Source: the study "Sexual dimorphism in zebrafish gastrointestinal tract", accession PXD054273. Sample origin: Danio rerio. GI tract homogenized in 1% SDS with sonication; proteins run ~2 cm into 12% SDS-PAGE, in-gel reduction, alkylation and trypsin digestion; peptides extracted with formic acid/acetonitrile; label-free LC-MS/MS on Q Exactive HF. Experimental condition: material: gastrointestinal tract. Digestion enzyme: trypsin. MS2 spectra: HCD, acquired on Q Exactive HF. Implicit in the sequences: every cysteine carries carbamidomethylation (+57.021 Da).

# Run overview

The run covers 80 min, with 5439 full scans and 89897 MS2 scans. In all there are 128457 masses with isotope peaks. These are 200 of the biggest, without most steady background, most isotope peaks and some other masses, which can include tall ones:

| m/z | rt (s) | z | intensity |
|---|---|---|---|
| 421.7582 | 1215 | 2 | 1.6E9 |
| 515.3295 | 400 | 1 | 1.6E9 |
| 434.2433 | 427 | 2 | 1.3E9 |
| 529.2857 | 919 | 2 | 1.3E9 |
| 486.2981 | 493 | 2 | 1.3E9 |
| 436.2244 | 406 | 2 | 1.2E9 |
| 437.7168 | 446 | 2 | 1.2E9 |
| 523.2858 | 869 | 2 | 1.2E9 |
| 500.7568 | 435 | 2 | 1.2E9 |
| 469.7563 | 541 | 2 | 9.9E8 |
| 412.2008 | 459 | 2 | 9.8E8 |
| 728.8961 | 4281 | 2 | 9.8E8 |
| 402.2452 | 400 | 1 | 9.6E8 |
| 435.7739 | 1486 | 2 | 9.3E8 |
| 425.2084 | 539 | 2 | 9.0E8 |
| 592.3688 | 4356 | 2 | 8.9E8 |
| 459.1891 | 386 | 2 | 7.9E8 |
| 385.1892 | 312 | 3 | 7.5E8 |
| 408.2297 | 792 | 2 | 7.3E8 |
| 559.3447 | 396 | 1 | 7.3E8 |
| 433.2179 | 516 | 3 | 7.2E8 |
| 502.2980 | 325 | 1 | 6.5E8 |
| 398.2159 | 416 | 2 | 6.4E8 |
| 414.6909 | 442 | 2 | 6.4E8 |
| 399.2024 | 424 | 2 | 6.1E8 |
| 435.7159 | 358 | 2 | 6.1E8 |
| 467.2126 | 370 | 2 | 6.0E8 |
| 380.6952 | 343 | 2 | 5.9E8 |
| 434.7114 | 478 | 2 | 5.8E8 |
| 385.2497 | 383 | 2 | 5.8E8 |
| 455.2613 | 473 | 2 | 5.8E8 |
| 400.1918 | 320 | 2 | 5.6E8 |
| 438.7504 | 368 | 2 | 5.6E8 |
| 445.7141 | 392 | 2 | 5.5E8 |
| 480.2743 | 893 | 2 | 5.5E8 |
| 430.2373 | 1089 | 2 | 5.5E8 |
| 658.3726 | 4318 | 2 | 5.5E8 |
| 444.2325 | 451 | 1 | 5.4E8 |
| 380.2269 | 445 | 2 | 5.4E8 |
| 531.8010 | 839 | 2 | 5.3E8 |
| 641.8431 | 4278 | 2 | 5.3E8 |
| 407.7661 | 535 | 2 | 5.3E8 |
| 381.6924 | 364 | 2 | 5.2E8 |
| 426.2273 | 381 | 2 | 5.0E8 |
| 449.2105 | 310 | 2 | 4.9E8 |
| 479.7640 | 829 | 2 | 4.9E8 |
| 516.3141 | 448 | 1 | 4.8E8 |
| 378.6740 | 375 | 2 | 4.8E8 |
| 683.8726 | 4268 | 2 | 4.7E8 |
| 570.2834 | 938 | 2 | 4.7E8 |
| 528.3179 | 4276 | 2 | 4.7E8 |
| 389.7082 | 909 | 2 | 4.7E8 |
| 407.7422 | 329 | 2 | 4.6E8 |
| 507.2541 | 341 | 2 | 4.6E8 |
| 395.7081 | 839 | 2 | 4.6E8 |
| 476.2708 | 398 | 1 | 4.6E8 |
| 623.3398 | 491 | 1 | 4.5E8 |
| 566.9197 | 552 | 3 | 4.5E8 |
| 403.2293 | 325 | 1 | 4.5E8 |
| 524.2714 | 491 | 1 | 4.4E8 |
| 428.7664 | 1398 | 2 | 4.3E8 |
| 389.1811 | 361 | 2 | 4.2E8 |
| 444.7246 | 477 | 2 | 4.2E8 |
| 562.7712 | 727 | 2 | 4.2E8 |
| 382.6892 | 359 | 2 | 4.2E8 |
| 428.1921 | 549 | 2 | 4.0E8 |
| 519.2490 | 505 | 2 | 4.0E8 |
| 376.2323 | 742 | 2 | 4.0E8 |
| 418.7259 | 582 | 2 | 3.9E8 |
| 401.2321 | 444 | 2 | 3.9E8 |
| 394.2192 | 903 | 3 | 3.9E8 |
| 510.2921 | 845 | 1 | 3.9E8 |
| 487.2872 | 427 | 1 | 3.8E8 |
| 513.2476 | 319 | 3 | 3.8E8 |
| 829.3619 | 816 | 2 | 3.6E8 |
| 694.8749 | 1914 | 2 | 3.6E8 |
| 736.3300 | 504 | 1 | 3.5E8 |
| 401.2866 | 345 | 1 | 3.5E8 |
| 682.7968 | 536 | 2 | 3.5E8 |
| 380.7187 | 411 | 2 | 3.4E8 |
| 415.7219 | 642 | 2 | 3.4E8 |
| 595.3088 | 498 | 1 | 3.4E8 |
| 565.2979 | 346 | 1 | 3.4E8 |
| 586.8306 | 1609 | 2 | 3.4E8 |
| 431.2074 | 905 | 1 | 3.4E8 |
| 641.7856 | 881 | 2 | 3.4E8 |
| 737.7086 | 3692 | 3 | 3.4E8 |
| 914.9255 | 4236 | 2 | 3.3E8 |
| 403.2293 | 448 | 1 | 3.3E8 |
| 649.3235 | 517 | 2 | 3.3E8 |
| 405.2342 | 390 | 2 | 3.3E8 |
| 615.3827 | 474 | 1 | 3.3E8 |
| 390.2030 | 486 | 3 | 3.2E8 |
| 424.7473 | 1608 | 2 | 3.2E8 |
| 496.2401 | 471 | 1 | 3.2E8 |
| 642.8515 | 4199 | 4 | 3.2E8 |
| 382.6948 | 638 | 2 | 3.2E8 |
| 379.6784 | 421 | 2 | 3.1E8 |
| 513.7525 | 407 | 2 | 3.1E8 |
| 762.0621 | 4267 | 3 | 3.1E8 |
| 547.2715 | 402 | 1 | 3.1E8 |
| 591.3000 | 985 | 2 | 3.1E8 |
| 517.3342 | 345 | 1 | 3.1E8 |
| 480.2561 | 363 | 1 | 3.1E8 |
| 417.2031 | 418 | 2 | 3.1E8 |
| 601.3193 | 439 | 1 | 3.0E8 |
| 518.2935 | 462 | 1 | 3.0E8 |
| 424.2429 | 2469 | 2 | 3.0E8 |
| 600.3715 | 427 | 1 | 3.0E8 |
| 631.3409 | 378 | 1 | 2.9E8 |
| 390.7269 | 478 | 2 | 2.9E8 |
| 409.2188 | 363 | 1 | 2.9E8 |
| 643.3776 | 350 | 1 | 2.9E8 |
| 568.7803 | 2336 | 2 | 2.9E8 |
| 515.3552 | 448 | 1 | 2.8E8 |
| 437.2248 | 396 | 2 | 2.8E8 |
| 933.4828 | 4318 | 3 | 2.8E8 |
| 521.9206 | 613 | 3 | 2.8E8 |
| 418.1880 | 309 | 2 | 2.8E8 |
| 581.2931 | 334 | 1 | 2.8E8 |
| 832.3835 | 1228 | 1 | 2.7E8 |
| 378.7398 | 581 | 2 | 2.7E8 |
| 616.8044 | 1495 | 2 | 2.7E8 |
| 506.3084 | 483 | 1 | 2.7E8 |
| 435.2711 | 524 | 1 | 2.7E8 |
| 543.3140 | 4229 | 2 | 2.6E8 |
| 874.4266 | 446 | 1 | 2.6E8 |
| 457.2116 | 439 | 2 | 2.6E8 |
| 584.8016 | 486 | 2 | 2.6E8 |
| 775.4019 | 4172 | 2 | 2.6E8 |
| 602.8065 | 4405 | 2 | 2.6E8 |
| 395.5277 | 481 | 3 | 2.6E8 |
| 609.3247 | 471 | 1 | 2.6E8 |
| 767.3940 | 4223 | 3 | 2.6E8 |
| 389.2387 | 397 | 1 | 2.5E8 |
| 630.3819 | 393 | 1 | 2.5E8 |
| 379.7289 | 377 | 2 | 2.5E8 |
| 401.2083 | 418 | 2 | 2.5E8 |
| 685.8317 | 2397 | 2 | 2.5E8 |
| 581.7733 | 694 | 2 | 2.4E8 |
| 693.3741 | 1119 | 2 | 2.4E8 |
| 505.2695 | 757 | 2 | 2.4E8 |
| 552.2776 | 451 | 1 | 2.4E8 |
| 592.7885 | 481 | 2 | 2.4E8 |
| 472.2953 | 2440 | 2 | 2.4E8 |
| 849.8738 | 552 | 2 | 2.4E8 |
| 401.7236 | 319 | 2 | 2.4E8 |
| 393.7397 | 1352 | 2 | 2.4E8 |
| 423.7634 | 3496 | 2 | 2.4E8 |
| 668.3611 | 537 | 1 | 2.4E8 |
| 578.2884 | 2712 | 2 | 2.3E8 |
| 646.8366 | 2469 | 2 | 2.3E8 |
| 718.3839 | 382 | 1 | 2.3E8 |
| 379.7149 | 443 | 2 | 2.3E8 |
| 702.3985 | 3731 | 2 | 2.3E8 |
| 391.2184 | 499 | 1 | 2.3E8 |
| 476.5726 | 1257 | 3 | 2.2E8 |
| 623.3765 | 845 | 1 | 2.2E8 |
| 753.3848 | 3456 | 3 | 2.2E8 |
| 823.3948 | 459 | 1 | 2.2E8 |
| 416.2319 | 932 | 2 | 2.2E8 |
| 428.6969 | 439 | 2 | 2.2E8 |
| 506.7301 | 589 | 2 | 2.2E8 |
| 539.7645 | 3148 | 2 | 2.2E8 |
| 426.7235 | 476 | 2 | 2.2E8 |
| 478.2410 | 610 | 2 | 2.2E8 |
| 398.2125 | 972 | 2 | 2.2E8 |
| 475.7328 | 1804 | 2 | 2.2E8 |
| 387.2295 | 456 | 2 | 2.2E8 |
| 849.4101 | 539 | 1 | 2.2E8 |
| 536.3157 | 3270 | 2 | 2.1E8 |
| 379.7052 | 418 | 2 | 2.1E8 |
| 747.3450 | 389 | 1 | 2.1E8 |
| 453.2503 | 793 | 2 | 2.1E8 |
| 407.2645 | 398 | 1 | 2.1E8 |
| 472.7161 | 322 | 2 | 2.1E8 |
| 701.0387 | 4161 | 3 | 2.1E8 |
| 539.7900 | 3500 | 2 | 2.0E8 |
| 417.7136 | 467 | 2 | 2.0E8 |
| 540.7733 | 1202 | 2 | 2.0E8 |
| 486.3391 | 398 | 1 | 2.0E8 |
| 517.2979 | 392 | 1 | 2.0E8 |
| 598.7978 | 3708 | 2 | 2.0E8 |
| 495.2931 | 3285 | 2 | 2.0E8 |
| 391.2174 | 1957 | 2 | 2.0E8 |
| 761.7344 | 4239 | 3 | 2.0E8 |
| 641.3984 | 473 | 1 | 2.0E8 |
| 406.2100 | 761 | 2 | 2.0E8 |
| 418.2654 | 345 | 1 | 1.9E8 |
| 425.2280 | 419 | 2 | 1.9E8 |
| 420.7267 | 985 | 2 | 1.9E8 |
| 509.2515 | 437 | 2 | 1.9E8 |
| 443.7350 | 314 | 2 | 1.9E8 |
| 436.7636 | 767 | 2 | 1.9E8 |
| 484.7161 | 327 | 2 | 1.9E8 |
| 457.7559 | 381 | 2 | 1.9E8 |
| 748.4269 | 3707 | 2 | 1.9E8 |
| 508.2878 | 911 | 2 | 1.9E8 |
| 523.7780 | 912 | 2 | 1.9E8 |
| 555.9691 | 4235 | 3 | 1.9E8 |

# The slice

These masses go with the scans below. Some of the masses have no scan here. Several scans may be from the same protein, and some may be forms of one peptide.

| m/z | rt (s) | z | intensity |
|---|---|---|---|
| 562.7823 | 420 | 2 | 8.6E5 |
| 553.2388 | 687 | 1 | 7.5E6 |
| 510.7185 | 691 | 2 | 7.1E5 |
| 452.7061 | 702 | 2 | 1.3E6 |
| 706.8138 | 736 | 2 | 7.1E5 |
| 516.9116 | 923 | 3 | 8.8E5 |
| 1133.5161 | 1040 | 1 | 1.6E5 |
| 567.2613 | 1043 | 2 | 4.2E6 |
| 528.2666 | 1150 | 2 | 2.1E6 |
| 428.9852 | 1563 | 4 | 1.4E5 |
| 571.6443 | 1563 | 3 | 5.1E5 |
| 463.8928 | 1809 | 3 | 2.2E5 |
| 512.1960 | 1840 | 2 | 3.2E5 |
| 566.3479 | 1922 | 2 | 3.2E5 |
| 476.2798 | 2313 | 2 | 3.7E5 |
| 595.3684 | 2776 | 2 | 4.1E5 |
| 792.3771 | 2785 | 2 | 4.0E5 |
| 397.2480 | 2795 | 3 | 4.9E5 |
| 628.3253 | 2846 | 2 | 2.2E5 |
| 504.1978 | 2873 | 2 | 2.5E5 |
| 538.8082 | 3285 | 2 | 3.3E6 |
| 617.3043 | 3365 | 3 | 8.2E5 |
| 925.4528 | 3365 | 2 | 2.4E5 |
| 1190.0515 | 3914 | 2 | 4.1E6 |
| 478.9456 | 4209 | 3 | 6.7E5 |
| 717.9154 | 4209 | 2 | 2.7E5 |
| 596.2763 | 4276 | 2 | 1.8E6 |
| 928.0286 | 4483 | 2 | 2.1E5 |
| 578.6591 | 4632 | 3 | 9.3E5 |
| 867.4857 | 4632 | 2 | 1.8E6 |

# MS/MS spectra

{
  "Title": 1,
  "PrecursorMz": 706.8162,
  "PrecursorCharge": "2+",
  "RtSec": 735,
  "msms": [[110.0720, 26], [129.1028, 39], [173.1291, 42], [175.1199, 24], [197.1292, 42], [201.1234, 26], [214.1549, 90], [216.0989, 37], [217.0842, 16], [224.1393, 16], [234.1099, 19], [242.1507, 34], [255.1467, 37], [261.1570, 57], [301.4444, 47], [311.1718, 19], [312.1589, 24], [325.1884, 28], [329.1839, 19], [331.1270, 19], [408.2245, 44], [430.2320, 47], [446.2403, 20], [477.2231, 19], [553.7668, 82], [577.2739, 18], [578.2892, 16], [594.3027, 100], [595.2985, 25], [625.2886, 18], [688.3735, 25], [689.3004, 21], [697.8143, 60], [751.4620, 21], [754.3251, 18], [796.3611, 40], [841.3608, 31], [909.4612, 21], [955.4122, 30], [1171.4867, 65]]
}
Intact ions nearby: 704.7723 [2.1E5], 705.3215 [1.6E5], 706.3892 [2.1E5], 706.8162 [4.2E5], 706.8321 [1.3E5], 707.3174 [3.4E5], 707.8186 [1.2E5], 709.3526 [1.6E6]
Interpreted peaks: 110.0720 imm H, 173.1291 int(LS-CO), 201.1234 int(LS), 214.1549 a2, 217.0842 int(SE), 224.1393 b2-H2O, 242.1507 b2, 255.1467 y2, 311.1718 b3-H2O, 312.1589 b3-NH3, 329.1839 b3, 331.1270 int(SEN), 477.2231 int(PNQH), 577.2739 y5-NH3, 594.3027 y5, 697.8143 precursor-H2O(2+), 841.3608 y7, 955.4122 y8, 1171.4867 y10
Putative IDs:
#1 QLSENSCPNQHV, secure, 99%
Source protein: Uncharacterized protein LOC447817 (zgc:92161, A0A0R4IXF5)

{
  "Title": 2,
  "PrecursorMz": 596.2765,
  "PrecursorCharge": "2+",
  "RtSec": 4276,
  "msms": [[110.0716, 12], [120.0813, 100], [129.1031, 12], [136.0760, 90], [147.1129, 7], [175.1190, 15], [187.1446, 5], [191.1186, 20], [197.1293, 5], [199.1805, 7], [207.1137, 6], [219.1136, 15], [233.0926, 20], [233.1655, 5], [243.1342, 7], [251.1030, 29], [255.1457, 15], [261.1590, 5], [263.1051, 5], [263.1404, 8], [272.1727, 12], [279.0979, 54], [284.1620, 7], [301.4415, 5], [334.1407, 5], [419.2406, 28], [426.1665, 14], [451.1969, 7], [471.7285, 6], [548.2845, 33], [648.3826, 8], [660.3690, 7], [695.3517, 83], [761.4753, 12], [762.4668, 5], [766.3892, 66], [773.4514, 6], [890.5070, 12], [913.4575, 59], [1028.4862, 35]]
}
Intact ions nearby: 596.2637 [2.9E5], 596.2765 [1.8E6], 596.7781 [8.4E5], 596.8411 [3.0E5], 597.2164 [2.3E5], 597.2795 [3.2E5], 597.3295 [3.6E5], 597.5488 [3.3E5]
Interpreted peaks: 120.0813 imm F, 136.0760 imm Y, 175.1190 y1, 191.1186 int(FA-CO), 219.1136 int(FA), 251.1030 a2, 255.1457 y2-NH3, 263.1051 int(DF), 272.1727 y2, 279.0979 b2, 334.1407 int(DFA), 419.2406 y3, 426.1665 b3, 548.2845 y4, 695.3517 y5, 766.3892 y6, 913.4575 y7, 1028.4862 y8
Putative IDs:
#1 YDFAFEFPR, secure, 99%
Source protein: UDP-glucuronosyltransferase (ugt1a1, F1QAF6)

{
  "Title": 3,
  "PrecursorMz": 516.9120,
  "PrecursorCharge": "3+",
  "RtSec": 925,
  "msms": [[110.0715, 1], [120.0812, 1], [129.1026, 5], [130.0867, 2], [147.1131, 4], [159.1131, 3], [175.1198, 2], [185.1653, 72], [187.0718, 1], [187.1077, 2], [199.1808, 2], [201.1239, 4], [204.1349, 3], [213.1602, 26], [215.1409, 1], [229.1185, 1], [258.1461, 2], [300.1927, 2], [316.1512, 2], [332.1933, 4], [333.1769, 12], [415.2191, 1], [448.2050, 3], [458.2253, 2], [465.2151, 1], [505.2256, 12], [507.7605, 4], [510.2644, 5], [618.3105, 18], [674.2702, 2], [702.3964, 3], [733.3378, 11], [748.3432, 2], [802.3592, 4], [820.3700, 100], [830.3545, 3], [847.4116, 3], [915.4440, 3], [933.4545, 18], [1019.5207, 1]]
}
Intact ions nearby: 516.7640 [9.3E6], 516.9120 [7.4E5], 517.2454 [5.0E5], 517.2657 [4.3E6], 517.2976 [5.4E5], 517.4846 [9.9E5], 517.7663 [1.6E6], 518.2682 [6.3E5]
Interpreted peaks: 129.1026 y1-H2O, 130.0867 y1-NH3, 147.1131 y1, 215.1409 b2, 505.2256 y4, 618.3105 y5, 733.3378 y6
Putative IDs:
#1 LTQENVMDLENDK, probable, 90%

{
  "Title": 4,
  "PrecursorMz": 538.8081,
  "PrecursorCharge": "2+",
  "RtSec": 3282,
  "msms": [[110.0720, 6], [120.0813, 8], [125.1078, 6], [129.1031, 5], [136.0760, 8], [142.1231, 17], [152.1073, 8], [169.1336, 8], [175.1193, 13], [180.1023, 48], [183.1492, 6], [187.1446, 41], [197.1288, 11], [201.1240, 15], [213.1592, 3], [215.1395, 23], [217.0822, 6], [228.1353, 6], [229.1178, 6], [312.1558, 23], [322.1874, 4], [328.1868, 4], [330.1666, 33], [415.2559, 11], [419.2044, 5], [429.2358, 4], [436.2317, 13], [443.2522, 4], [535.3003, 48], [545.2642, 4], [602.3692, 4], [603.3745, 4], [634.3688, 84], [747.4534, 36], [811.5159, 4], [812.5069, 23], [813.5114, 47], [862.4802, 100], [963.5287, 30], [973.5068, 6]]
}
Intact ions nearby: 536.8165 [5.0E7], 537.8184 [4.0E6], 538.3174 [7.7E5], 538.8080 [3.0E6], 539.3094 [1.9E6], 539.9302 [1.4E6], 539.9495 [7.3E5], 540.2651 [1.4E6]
Interpreted peaks: 120.0813 imm F, 175.1193 y1, 187.1446 a2, 197.1288 b2-H2O, 201.1240 int(DI-CO), 213.1592 int(IV), 215.1395 b2, 217.0822 int(TD), 229.1178 int(DI), 312.1558 b3-H2O, 322.1874 y2, 328.1868 int(DIV), 330.1666 b3, 415.2559 a4, 419.2044 y3-NH3, 429.2358 int(TDIV), 436.2317 y3, 443.2522 b4, 535.3003 y4, 634.3688 y5, 747.4534 y6, 862.4802 y7, 963.5287 y8
Putative IDs:
#1 LTDIVVNFR, secure, 99%
Source protein: UDP-glucuronosyltransferase (ugt1a1, F1QAF6)

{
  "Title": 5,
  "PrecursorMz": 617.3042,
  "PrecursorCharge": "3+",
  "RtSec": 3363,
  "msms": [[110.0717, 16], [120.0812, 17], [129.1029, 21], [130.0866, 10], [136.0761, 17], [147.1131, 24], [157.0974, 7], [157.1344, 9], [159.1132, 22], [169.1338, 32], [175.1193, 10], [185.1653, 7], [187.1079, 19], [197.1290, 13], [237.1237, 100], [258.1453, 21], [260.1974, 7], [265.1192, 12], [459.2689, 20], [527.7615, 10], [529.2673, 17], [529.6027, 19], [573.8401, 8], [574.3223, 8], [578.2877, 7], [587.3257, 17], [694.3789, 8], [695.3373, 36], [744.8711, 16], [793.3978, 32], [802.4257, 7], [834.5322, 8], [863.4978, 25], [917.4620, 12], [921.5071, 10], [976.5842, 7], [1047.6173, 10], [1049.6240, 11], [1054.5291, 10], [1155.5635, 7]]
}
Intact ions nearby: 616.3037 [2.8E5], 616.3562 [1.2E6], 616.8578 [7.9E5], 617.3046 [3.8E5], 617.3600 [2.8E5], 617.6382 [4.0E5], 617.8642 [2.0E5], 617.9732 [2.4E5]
Interpreted peaks: 110.0717 imm H, 120.0812 imm F, 129.1029 y1-H2O, 130.0866 y1-NH3, 136.0761 imm Y, 147.1131 y1, 169.1338 int(PV-CO), 197.1290 int(PV), 237.1237 a2, 260.1974 y2, 265.1192 b2, 527.7615 y9(2+), 529.2673 y14(3+), 529.6027 y14(3+) iso1, 574.3223 y5, 578.2877 y10(2+), 695.3373 b6, 744.8711 y13(2+), 793.3978 y14(2+), 802.4257 y7, 917.4620 y8, 1054.5291 y9, 1155.5635 y10
Putative IDs:
#1 TYPVSFTHDDLAENLK, secure, 99%
Source protein: UDP-glucuronosyltransferase (ugt1a1, F1QAF6)
Probably co-isolated: SVALGGTFIIQK/2 at m/z 617.36, with 187.1079 b2, 258.1453 b3, 863.4978 y8, 976.5842 y9, 1047.6173 y10

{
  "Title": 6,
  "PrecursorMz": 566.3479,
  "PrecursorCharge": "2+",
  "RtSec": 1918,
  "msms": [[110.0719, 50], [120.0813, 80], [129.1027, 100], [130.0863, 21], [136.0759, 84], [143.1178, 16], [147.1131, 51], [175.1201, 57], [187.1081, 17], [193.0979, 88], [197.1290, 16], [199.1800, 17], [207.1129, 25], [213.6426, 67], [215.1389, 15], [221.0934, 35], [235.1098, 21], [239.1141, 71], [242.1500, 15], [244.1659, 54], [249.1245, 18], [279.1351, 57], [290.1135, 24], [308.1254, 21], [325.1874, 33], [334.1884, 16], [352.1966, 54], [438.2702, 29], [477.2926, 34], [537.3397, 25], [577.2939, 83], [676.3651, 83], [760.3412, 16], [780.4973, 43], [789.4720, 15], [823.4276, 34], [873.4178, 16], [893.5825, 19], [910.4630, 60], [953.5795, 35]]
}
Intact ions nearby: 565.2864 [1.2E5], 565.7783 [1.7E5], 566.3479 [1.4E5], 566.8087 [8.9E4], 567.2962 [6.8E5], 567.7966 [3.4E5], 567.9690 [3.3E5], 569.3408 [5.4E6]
Interpreted peaks: 110.0719 imm H, 129.1027 y1-H2O, 130.0863 y1-NH3, 147.1131 y1, 239.1141 b2, 244.1659 y2, 325.1874 int(PVQ), 334.1884 b3-H2O, 352.1966 b3, 438.2702 int(LPVQ), 537.3397 int(PVQLV), 780.4973 y7, 893.5825 y8
Putative IDs:
#1 THLPVQLVPK, secure, 99%
Source protein: Cytosolic sulfotransferase 2 (sult1st2, Q7ZUS4) (or a close relative)

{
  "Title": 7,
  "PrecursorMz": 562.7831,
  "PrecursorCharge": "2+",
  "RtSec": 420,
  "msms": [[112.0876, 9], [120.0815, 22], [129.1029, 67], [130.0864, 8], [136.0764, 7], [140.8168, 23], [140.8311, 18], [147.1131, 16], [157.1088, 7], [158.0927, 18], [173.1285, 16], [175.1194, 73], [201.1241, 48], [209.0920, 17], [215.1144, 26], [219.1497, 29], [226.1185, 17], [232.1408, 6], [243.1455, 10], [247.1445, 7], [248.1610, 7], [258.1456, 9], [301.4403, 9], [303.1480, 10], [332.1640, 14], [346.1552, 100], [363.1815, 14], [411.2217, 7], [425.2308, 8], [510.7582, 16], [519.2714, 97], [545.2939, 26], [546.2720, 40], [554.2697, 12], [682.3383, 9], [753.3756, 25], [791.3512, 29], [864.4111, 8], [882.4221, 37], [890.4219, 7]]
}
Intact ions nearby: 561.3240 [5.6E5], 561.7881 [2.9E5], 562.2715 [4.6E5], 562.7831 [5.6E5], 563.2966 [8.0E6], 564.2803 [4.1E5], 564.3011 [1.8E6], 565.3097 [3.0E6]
Interpreted peaks: 129.1029 y1-H2O, 130.0864 y1-NH3, 136.0764 imm Y, 147.1131 y1, 226.1185 b2-NH3, 243.1455 b2, 248.1610 y2, 411.2217 y3, 554.2697 precursor-NH3(2+), 682.3383 y6, 753.3756 y7, 864.4111 y8-H2O, 882.4221 y8
Putative IDs:
#1 NKEAAAEYTK, secure, 99%
Source protein: 40S ribosomal protein S6 (rps6, Q6DHL6)

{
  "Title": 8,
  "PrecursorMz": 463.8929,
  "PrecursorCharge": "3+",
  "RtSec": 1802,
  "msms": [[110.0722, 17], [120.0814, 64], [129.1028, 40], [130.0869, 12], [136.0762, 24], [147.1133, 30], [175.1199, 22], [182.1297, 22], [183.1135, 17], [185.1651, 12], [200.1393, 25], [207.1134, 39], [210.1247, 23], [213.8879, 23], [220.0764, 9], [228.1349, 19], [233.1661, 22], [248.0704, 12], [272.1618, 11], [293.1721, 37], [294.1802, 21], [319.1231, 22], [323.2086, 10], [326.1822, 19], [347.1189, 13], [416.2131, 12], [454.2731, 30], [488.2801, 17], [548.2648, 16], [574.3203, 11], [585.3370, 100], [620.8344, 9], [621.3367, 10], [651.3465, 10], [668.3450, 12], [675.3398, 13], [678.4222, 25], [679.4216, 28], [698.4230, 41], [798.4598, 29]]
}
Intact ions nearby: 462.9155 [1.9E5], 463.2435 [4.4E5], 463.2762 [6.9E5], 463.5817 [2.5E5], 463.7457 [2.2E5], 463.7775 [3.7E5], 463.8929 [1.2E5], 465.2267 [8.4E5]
Interpreted peaks: 110.0722 imm H, 120.0814 imm F, 129.1028 y1-H2O, 130.0869 y1-NH3, 147.1133 y1, 207.1134 a2, 574.3203 y5
Putative IDs:
#1 SFTHDDLAENLK, uncertain, 60%
Source protein: UDP-glucuronosyltransferase (ugt1a1, F1QAF6), if the peptide is right

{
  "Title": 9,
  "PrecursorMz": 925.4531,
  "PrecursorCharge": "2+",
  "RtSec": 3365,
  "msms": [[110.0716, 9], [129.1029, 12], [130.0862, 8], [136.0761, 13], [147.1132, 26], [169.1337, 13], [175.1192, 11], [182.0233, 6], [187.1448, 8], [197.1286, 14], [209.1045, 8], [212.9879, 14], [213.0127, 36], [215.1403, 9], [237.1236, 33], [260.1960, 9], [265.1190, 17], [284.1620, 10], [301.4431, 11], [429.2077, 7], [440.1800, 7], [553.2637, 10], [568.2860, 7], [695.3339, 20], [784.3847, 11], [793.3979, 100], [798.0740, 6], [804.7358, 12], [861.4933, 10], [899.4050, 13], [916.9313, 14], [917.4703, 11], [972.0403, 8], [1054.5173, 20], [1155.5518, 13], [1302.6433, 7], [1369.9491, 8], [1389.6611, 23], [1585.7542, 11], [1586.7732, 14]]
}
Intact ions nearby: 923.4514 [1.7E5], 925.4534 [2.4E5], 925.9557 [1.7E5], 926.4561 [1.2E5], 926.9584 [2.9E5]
Same neutral mass as scan 5, in a different charge state and at about the same time. Recurring here: that scan's b2, b6, y1, y2, y8, y9, y10 and y14(2+).
Interpreted peaks: 110.0716 imm H, 129.1029 y1-H2O, 130.0862 y1-NH3, 136.0761 imm Y, 147.1132 y1, 169.1337 int(PV-CO), 197.1286 int(PV), 237.1236 a2, 260.1960 y2, 265.1190 b2, 284.1620 int(PVS), 695.3339 b6, 784.3847 y14-H2O(2+), 793.3979 y14(2+), 916.9313 precursor-NH3(2+), 917.4703 y8, 1054.5173 y9, 1155.5518 y10, 1302.6433 y11, 1389.6611 y12, 1585.7542 y14
Putative IDs:
#1 TYPVSFTHDDLAENLK, secure, 99%
Source protein: UDP-glucuronosyltransferase (ugt1a1, F1QAF6)

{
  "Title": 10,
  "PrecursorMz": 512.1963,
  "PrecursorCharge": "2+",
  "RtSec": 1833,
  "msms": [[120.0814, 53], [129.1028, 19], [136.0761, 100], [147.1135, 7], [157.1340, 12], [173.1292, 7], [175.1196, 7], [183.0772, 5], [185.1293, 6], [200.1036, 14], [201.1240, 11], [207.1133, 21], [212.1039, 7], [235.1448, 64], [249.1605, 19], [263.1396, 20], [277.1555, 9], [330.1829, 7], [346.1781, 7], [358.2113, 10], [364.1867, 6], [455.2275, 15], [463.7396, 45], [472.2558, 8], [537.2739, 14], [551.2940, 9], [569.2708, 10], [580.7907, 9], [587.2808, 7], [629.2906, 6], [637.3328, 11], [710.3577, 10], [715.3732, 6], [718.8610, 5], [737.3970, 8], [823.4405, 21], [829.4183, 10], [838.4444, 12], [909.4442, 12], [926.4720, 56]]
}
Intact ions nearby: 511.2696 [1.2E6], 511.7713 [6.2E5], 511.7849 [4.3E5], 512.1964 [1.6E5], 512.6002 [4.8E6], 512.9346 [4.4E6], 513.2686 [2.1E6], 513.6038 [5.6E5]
Interpreted peaks: 120.0814 imm F, 175.1196 y1, 629.2906 y4
Putative IDs:
#1 SCM(+15.99)FCFR, probable, 90%
Source protein: UDP-glucuronosyltransferase (ugt1a1, F1QAF6)

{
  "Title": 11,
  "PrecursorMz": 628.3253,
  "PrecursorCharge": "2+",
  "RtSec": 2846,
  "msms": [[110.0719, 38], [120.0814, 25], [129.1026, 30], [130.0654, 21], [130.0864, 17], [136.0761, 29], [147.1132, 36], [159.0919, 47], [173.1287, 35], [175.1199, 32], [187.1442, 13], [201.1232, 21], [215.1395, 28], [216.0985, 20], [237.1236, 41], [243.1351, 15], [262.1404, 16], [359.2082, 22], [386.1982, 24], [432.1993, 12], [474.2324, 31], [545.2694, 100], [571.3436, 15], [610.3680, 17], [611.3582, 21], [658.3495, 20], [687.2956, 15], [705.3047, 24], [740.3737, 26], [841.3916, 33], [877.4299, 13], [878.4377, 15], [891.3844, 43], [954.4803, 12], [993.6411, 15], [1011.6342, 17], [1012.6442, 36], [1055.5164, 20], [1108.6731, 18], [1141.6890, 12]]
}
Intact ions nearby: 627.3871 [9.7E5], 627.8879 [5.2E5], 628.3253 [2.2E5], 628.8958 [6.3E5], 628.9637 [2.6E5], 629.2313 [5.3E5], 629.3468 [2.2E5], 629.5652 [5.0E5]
Interpreted peaks: 129.1026 y1-H2O, 130.0864 y1-NH3, 136.0761 imm Y, 147.1132 y1, 173.1287 a2, 201.1232 b2, 841.3916 y7, 954.4803 y8, 1055.5164 y9
Putative IDs:
#1 SLTIYDVTSEK, favoured, 75%
Source protein: UDP-glucuronosyltransferase (ugt1a1, F1QAF6), if the peptide is right

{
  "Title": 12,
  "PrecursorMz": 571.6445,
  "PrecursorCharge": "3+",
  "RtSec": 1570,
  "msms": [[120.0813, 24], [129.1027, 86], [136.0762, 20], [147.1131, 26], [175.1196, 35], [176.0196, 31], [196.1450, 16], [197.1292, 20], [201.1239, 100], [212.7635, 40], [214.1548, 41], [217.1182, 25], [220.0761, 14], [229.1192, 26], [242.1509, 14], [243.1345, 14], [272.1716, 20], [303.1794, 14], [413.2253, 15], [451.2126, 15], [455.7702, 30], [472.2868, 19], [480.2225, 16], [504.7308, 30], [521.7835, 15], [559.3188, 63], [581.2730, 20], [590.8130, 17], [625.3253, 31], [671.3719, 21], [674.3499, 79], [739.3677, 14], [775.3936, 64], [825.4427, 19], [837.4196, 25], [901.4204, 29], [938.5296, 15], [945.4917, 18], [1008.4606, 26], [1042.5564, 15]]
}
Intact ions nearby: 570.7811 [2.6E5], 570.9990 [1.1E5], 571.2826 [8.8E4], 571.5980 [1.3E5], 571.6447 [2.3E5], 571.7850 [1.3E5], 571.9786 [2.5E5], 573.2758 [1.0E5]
Interpreted peaks: 175.1196 y1, 272.1716 y2, 413.2253 b8(2+), 472.2868 y4, 521.7835 y10(2+), 559.3188 y5, 671.3719 b6, 674.3499 y6, 775.3936 y7, 825.4427 b8, 938.5296 b9, 945.4917 y9, 1042.5564 y10
Putative IDs:
#1 KGEKDIPGLTDSTVPR, secure, 99%
Source protein: 40S ribosomal protein S6 (rps6, Q6DHL6)

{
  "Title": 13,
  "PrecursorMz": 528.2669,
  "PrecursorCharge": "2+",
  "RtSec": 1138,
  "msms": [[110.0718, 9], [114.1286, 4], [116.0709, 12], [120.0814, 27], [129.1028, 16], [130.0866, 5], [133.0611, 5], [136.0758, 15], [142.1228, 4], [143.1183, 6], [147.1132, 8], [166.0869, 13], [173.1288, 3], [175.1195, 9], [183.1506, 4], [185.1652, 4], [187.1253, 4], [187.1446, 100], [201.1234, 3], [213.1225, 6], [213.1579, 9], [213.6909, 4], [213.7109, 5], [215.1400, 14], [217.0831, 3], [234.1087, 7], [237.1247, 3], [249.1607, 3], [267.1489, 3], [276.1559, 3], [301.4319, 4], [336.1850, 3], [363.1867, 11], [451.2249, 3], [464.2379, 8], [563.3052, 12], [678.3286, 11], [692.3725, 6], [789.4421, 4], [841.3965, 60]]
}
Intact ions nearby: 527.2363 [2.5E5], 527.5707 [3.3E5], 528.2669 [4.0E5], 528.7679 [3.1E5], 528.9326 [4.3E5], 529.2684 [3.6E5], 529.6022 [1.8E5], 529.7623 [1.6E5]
Interpreted peaks: 129.1028 y1-H2O, 130.0866 y1-NH3, 136.0758 imm Y, 147.1132 y1, 173.1288 int(VT-CO), 187.1446 a2, 201.1234 int(VT), 215.1400 b2, 217.0831 int(SE), 276.1559 y2, 363.1867 y3, 464.2379 y4, 563.3052 y5, 678.3286 y6, 841.3965 y7
Putative IDs:
#1 TIYDVTSEK, secure, 99%
Source protein: UDP-glucuronosyltransferase (ugt1a1, F1QAF6)

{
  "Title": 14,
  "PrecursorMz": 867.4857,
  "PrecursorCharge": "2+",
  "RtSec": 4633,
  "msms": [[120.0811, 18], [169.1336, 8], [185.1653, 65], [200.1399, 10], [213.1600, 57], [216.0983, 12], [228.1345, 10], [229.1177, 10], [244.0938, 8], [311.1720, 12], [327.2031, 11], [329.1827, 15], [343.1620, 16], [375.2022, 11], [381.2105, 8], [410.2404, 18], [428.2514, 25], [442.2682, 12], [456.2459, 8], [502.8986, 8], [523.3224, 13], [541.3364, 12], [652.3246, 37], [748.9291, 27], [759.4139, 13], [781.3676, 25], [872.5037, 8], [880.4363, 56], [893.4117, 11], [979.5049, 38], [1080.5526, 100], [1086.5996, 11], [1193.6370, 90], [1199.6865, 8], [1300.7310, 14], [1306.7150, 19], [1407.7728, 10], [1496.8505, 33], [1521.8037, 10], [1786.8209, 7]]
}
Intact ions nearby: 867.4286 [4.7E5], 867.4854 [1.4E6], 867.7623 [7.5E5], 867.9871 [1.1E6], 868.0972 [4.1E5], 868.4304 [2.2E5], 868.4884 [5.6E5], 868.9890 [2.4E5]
Interpreted peaks: 120.0811 imm F, 185.1653 a2, 213.1600 b2, 216.0983 int(NT), 229.1177 int(VE), 311.1720 int(NTL-H2O), 327.2031 b3, 329.1827 int(NTL), 410.2404 b4-H2O, 428.2514 b4, 442.2682 int(NTLL), 523.3224 b5-H2O, 541.3364 b5, 652.3246 y5, 781.3676 y6, 880.4363 y7, 979.5049 y8, 1080.5526 y9, 1193.6370 y10, 1306.7150 y11, 1407.7728 y12, 1521.8037 y13
Putative IDs:
#1 LVNTLLTVVEGFLCR, secure, 99%
Source protein: UDP-glucuronosyltransferase (ugt1a1, F1QAF6)

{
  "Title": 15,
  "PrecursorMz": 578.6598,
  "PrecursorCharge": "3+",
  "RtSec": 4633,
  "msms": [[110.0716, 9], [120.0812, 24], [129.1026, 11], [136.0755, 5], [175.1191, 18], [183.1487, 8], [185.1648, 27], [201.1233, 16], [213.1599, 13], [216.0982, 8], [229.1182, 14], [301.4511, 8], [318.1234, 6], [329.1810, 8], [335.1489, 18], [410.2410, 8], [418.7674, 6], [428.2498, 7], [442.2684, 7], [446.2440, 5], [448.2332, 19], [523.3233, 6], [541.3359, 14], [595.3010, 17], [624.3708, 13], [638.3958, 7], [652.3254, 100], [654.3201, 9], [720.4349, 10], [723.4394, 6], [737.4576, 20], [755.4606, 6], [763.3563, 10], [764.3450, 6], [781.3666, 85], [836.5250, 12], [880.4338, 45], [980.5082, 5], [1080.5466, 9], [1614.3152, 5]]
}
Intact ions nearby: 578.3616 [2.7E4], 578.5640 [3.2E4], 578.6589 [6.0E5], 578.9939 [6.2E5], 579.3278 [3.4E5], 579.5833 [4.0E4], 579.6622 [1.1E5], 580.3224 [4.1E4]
Same neutral mass as scan 14, in a different charge state and at about the same time. Shared peaks include scan 14's b2, b4, b5, y5, y6, y7 and y9.
Interpreted peaks: 120.0812 imm F, 175.1191 y1, 185.1648 a2, 201.1233 int(TV), 213.1599 b2, 216.0982 int(NT), 229.1182 int(VE), 318.1234 y2-NH3, 329.1810 int(NTL), 335.1489 y2, 410.2410 b4-H2O, 428.2498 b4, 442.2684 int(NTLL), 448.2332 y3, 523.3233 b5-H2O, 541.3359 b5, 595.3010 y4, 652.3254 y5, 737.4576 b7-H2O, 755.4606 b7, 763.3563 y6-H2O, 764.3450 y6-NH3, 781.3666 y6, 836.5250 b8-H2O, 880.4338 y7, 1080.5466 y9
Putative IDs:
#1 LVNTLLTVVEGFLCR, secure, 99%
Source protein: UDP-glucuronosyltransferase (ugt1a1, F1QAF6)

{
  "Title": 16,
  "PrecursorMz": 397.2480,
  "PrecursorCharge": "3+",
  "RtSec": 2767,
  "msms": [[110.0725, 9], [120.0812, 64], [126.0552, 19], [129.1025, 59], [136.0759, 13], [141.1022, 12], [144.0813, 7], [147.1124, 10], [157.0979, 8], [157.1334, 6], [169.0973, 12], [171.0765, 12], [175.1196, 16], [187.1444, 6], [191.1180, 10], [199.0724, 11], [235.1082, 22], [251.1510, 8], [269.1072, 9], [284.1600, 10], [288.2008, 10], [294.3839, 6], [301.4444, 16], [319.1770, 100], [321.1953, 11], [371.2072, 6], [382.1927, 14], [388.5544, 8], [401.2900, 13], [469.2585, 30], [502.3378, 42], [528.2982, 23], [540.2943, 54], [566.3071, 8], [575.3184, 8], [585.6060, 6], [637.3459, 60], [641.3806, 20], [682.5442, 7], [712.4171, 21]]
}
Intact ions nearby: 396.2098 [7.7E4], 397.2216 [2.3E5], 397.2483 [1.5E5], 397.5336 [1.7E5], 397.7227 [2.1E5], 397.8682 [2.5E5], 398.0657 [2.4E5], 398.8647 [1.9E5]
Interpreted peaks: 136.0759 imm Y, 175.1196 y1, 288.2008 y2, 371.2072 b3-H2O, 401.2900 y3, 502.3378 y4, 575.3184 b5
Putative IDs:
#1 KYPSVITIIR, probable, 90%
Source protein: Uncharacterized protein LOC447817 (zgc:92161, A0A0R4IXF5)

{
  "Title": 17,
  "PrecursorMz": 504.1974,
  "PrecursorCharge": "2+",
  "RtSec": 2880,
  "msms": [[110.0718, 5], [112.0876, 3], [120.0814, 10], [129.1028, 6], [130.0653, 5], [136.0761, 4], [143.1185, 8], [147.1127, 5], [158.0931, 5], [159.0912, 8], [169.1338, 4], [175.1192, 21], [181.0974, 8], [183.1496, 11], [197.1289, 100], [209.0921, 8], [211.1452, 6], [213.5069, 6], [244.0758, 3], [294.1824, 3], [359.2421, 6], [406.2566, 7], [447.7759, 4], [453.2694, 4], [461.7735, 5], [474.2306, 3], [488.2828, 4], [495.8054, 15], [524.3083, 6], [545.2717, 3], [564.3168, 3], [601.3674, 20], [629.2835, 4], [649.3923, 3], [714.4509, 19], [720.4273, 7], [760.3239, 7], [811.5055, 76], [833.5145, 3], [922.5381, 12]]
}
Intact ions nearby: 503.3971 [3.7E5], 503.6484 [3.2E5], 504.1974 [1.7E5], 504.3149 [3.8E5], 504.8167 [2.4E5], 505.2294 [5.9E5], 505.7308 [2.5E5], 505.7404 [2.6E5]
Interpreted peaks: 112.0876 imm R-NH3, 120.0814 imm F, 158.0931 y1-NH3, 175.1192 y1, 629.2835 y4, 760.3239 y5
Putative IDs:
#1 SCMFCFR, probable, 90%
Source protein: UDP-glucuronosyltransferase (ugt1a1, F1QAF6)

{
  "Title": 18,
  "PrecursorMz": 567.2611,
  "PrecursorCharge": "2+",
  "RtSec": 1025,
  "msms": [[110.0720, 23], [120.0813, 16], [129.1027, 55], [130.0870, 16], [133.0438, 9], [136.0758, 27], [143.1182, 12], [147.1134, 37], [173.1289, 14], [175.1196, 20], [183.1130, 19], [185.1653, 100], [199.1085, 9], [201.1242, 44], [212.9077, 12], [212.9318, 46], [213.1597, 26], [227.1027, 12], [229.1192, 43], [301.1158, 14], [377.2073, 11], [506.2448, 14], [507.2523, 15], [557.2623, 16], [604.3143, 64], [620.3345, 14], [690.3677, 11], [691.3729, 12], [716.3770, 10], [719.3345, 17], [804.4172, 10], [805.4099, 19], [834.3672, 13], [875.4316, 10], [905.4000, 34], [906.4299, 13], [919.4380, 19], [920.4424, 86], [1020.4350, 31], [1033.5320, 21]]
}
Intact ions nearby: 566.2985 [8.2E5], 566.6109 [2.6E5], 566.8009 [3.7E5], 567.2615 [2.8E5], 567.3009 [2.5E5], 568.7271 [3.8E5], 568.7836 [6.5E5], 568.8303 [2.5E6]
Interpreted peaks: 129.1027 y1-H2O, 130.0870 y1-NH3, 133.0438 imm C(cam), 147.1134 y1, 201.1242 a2, 229.1192 b2, 604.3143 y5, 719.3345 y6, 834.3672 y7, 905.4000 y8, 1020.4350 y9
Putative IDs:
#1 LDADDPCSIK, secure, 99%
Source protein: Uncharacterized protein LOC447817 (zgc:92161, A0A0R4IXF5)
Probably co-isolated: VLDNAIETEK/2 at m/z 566.30, with 213.1597 b2, 506.2448 y4, 690.3677 y6, 804.4172 y7, 919.4380 y8

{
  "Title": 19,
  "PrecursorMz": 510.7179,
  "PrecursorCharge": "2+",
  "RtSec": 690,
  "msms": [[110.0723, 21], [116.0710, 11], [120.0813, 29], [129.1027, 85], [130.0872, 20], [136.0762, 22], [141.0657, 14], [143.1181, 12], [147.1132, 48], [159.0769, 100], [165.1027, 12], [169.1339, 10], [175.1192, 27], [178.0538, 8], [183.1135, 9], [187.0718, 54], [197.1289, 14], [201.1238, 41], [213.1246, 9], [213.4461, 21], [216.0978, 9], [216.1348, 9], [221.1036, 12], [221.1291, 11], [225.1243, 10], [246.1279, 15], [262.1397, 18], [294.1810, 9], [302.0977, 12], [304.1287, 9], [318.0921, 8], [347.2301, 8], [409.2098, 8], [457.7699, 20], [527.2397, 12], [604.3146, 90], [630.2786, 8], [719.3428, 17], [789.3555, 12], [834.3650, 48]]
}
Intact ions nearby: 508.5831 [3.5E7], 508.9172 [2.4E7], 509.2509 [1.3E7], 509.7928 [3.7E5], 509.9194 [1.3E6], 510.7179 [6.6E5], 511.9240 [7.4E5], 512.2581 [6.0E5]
Against scan 18, the neutral mass is about 113.09 Da lighter. Shared peaks include scan 18's y1, y5, y6 and y7.
Interpreted peaks: 129.1027 y1-H2O, 130.0872 y1-NH3, 147.1132 y1, 159.0769 a2, 183.1135 int(SI-H2O), 187.0718 b2, 201.1238 int(SI), 302.0977 b3, 347.2301 y3, 604.3146 y5, 719.3428 y6, 834.3650 y7
Putative IDs:
#1 DADDPCSIK, secure, 99%
Source protein: Uncharacterized protein LOC447817 (zgc:92161, A0A0R4IXF5)

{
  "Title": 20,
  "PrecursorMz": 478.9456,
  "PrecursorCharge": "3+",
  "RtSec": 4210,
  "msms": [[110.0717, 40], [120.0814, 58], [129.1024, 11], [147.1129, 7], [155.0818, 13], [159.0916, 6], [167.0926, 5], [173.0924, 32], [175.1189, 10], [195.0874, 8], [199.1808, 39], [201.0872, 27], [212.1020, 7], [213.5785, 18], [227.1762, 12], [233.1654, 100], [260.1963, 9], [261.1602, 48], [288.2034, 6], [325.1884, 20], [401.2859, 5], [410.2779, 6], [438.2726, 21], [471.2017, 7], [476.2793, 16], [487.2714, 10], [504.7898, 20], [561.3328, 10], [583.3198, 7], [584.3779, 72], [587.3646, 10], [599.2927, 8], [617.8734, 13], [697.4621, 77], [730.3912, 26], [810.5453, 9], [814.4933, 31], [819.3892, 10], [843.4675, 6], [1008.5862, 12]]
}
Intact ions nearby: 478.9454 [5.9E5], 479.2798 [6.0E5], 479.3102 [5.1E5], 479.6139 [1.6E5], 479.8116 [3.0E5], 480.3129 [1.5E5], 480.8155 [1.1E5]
Interpreted peaks: 110.0717 imm H, 159.0916 imm W, 173.0924 a2, 175.1189 y1, 201.0872 b2, 288.2034 y2, 401.2859 y3, 476.2793 y8(2+), 504.7898 y9(2+), 561.3328 y10(2+), 587.3646 y4, 617.8734 y11(2+), 814.4933 y7
Putative IDs:
#1 AELLGHGAVWLLR, secure, 99%
Source protein: UDP-glucuronosyltransferase (ugt1a1, F1QAF6)

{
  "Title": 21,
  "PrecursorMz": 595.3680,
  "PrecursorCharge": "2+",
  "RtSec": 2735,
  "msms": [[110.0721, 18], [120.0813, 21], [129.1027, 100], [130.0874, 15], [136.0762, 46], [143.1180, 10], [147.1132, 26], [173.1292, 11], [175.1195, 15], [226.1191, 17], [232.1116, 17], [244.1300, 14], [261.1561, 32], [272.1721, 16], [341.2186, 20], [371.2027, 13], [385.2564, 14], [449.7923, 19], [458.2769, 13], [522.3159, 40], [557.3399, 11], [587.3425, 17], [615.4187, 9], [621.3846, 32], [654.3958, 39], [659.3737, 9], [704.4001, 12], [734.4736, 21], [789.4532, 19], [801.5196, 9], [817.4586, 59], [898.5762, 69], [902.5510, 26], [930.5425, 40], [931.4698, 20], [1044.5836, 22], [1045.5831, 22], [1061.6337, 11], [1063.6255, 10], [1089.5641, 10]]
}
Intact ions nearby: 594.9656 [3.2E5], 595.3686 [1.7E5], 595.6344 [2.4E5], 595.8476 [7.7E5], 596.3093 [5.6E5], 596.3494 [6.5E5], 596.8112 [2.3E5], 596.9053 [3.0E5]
Interpreted peaks: 136.0762 imm Y, 175.1195 y1, 371.2027 b3-H2O, 449.7923 y8(2+), 522.3159 y9-H2O(2+), 615.4187 y5, 789.4532 b7, 801.5196 y7, 898.5762 y8, 902.5510 b8, 1061.6337 y9
Putative IDs:
#1 KYPSVITIIR, secure, 99%
Source protein: Uncharacterized protein LOC447817 (zgc:92161, A0A0R4IXF5)
Probably co-isolated: NNM(+15.99)DTQTDIIVHLPR/3 at m/z 594.97, with 272.1721 y2, 385.2564 y3, 621.3846 y5, 734.4736 y6, 1063.6255 y9

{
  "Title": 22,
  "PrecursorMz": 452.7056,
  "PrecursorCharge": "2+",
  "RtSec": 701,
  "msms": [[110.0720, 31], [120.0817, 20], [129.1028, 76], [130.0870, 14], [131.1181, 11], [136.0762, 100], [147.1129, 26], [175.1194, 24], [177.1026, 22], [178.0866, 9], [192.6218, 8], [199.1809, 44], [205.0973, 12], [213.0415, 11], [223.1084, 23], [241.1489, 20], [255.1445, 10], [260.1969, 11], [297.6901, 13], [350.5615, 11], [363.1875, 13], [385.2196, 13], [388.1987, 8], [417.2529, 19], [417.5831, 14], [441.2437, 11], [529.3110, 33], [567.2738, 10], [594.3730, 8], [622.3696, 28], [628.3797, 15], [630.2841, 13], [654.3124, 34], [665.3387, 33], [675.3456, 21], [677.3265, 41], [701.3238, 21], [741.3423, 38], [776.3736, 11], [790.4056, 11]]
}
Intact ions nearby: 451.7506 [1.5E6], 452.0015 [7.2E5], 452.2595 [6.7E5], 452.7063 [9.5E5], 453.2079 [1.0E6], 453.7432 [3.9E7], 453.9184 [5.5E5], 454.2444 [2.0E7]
Interpreted peaks: 120.0817 imm F, 129.1028 y1-H2O, 130.0870 y1-NH3, 136.0762 imm Y, 147.1129 y1, 223.1084 a2, 363.1875 y3, 567.2738 y5, 654.3124 y6, 741.3423 y7
Putative IDs:
#1 YSSGFTDK, secure, 99%
Source protein: UDP-glucuronosyltransferase (ugt1a1, F1QAF6)

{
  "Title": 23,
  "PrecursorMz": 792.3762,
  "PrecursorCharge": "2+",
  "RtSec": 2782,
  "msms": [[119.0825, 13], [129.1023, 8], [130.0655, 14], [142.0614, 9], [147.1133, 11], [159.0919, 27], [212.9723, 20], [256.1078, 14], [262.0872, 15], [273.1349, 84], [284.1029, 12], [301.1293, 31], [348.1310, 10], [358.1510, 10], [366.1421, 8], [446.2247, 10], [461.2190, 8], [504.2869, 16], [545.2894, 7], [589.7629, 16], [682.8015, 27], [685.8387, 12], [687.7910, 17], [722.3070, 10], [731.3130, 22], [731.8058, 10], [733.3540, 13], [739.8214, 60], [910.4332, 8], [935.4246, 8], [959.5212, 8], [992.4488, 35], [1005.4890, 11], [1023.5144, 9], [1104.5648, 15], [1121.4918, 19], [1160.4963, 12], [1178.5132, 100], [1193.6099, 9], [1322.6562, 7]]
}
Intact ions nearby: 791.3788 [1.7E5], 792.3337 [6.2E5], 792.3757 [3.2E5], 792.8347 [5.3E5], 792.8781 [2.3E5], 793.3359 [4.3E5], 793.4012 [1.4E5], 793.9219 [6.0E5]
Interpreted peaks: 129.1023 y1-H2O, 147.1133 y1, 262.0872 b2, 504.2869 y4, 910.4332 y7, 959.5212 y8-CH4SO, 1005.4890 y8-H2O, 1023.5144 y8, 1160.4963 b10-NH3, 1193.6099 y10, 1322.6562 y11
Putative IDs:
#1 TCEGLLYNEPLM(+15.99)K, probable, 90%
Source protein: UDP-glucuronosyltransferase (ugt1a1, F1QAF6)

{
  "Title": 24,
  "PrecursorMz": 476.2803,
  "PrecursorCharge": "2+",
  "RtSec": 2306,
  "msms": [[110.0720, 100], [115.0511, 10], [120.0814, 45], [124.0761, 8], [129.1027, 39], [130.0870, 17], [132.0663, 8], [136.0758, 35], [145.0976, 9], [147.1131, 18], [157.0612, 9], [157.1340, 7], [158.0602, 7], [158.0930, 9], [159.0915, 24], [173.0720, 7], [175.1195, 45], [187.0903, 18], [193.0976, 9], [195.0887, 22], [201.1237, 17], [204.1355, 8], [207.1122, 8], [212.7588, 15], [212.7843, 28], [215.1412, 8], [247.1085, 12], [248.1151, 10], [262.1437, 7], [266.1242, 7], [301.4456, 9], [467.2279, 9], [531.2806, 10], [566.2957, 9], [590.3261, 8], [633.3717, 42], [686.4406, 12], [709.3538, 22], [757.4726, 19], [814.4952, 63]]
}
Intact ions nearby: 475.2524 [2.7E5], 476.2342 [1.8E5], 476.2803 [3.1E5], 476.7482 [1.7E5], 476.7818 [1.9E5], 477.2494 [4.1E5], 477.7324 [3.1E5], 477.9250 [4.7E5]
Interpreted peaks: 110.0720 imm H, 158.0930 y1-NH3, 159.0915 imm W, 175.1195 y1, 195.0887 b2, 248.1151 b3-H2O, 266.1242 b3, 686.4406 y5, 757.4726 y6, 814.4952 y7
Putative IDs:
#1 HGAVWLLR, secure, 98%
Source protein: UDP-glucuronosyltransferase (ugt1a1, F1QAF6)

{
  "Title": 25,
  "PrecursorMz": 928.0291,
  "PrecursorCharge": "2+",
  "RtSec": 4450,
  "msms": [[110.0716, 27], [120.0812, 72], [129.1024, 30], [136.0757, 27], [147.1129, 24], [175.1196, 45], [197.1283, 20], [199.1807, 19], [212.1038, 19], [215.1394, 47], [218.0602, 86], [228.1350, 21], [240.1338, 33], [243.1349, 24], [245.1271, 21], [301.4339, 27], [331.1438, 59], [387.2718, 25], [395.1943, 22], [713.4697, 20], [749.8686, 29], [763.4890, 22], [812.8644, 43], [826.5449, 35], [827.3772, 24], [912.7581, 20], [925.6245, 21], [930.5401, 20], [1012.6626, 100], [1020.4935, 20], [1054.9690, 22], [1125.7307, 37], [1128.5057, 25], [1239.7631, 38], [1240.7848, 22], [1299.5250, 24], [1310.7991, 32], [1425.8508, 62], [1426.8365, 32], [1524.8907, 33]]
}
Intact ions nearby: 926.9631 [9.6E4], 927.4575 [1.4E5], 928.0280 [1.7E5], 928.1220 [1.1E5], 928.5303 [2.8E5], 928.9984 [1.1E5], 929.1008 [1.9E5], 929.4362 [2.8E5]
Interpreted peaks: 175.1196 y1, 218.0602 b2, 228.1350 int(NL), 331.1438 b3, 387.2718 y3, 713.4697 y6, 826.5449 y7, 925.6245 y8, 1012.6626 y9, 1125.7307 y10, 1239.7631 y11, 1310.7991 y12, 1425.8508 y13, 1524.8907 y14
Putative IDs:
#1 GCIVDANLSVLNLVIVR, secure, 99%
Source protein: 40S ribosomal protein S6 (rps6, Q6DHL6)

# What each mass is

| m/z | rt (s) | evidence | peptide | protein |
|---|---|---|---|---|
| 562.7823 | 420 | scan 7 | NKEAAAEYTK | rps6 |
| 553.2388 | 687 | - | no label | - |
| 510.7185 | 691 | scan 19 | DADDPCSIK | Uncharacterized protein LOC447817 (A0A0R4IXF5) |
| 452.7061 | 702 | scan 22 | YSSGFTDK | ugt1a1 |
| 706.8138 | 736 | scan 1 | QLSENSCPNQHV | Uncharacterized protein LOC447817 (A0A0R4IXF5) |
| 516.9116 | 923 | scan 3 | LTQENVMDLENDK | - |
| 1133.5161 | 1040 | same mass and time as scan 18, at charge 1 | LDADDPCSIK | Uncharacterized protein LOC447817 (A0A0R4IXF5) |
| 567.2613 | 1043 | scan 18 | LDADDPCSIK | Uncharacterized protein LOC447817 (A0A0R4IXF5) |
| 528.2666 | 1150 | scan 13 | TIYDVTSEK | ugt1a1 |
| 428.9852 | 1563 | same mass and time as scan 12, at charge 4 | KGEKDIPGLTDSTVPR | rps6 |
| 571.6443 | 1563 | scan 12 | KGEKDIPGLTDSTVPR | rps6 |
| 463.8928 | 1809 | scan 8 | SFTHDDLAENLK (uncertain) | ugt1a1, if the peptide is right |
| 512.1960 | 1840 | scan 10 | SCM(+15.99)FCFR | ugt1a1 |
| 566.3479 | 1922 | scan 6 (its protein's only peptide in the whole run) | THLPVQLVPK | sult1st2 (or a close relative) (rests on one peptide) |
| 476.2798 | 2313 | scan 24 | HGAVWLLR | ugt1a1 |
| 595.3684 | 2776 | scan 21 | KYPSVITIIR | Uncharacterized protein LOC447817 (A0A0R4IXF5) |
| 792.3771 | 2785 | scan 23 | TCEGLLYNEPLM(+15.99)K | ugt1a1 |
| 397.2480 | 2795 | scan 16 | KYPSVITIIR | Uncharacterized protein LOC447817 (A0A0R4IXF5) |
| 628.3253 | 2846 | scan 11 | SLTIYDVTSEK (uncertain) | ugt1a1, if the peptide is right |
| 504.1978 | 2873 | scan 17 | SCMFCFR | ugt1a1 |
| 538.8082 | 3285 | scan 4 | LTDIVVNFR | ugt1a1 |
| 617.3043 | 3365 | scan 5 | TYPVSFTHDDLAENLK | ugt1a1 |
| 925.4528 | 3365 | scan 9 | TYPVSFTHDDLAENLK | ugt1a1 |
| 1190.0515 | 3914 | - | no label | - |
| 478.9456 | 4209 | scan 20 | AELLGHGAVWLLR | ugt1a1 |
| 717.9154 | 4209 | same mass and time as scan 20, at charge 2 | AELLGHGAVWLLR | ugt1a1 |
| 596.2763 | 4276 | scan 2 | YDFAFEFPR | ugt1a1 |
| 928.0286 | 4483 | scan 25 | GCIVDANLSVLNLVIVR | rps6 |
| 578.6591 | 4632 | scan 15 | LVNTLLTVVEGFLCR | ugt1a1 |
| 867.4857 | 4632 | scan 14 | LVNTLLTVVEGFLCR | ugt1a1 |

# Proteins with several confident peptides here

- Scans 1, 16, 18, 19 and 21: 4 peptides of Uncharacterized protein LOC447817 (zgc:92161, A0A0R4IXF5). These scans cover residues 25-36 and 57-76 of its 258 residues.
- Scans 2, 4, 5, 9, 10, 13, 14, 15, 17, 20, 22, 23 and 24: 10 peptides of UDP-glucuronosyltransferase (ugt1a1, F1QAF6). These scans cover residues 76-91, 104-112, 124-136, 194-201, 208-222, 243-264, 412-420 and 507-513 of its 525 residues. Scans 8 and 11 may belong here too.
- Scans 7, 12 and 25: 3 peptides of 40S ribosomal protein S6 (rps6, Q6DHL6). These scans cover residues 99-131 and 202-211 of its 249 residues.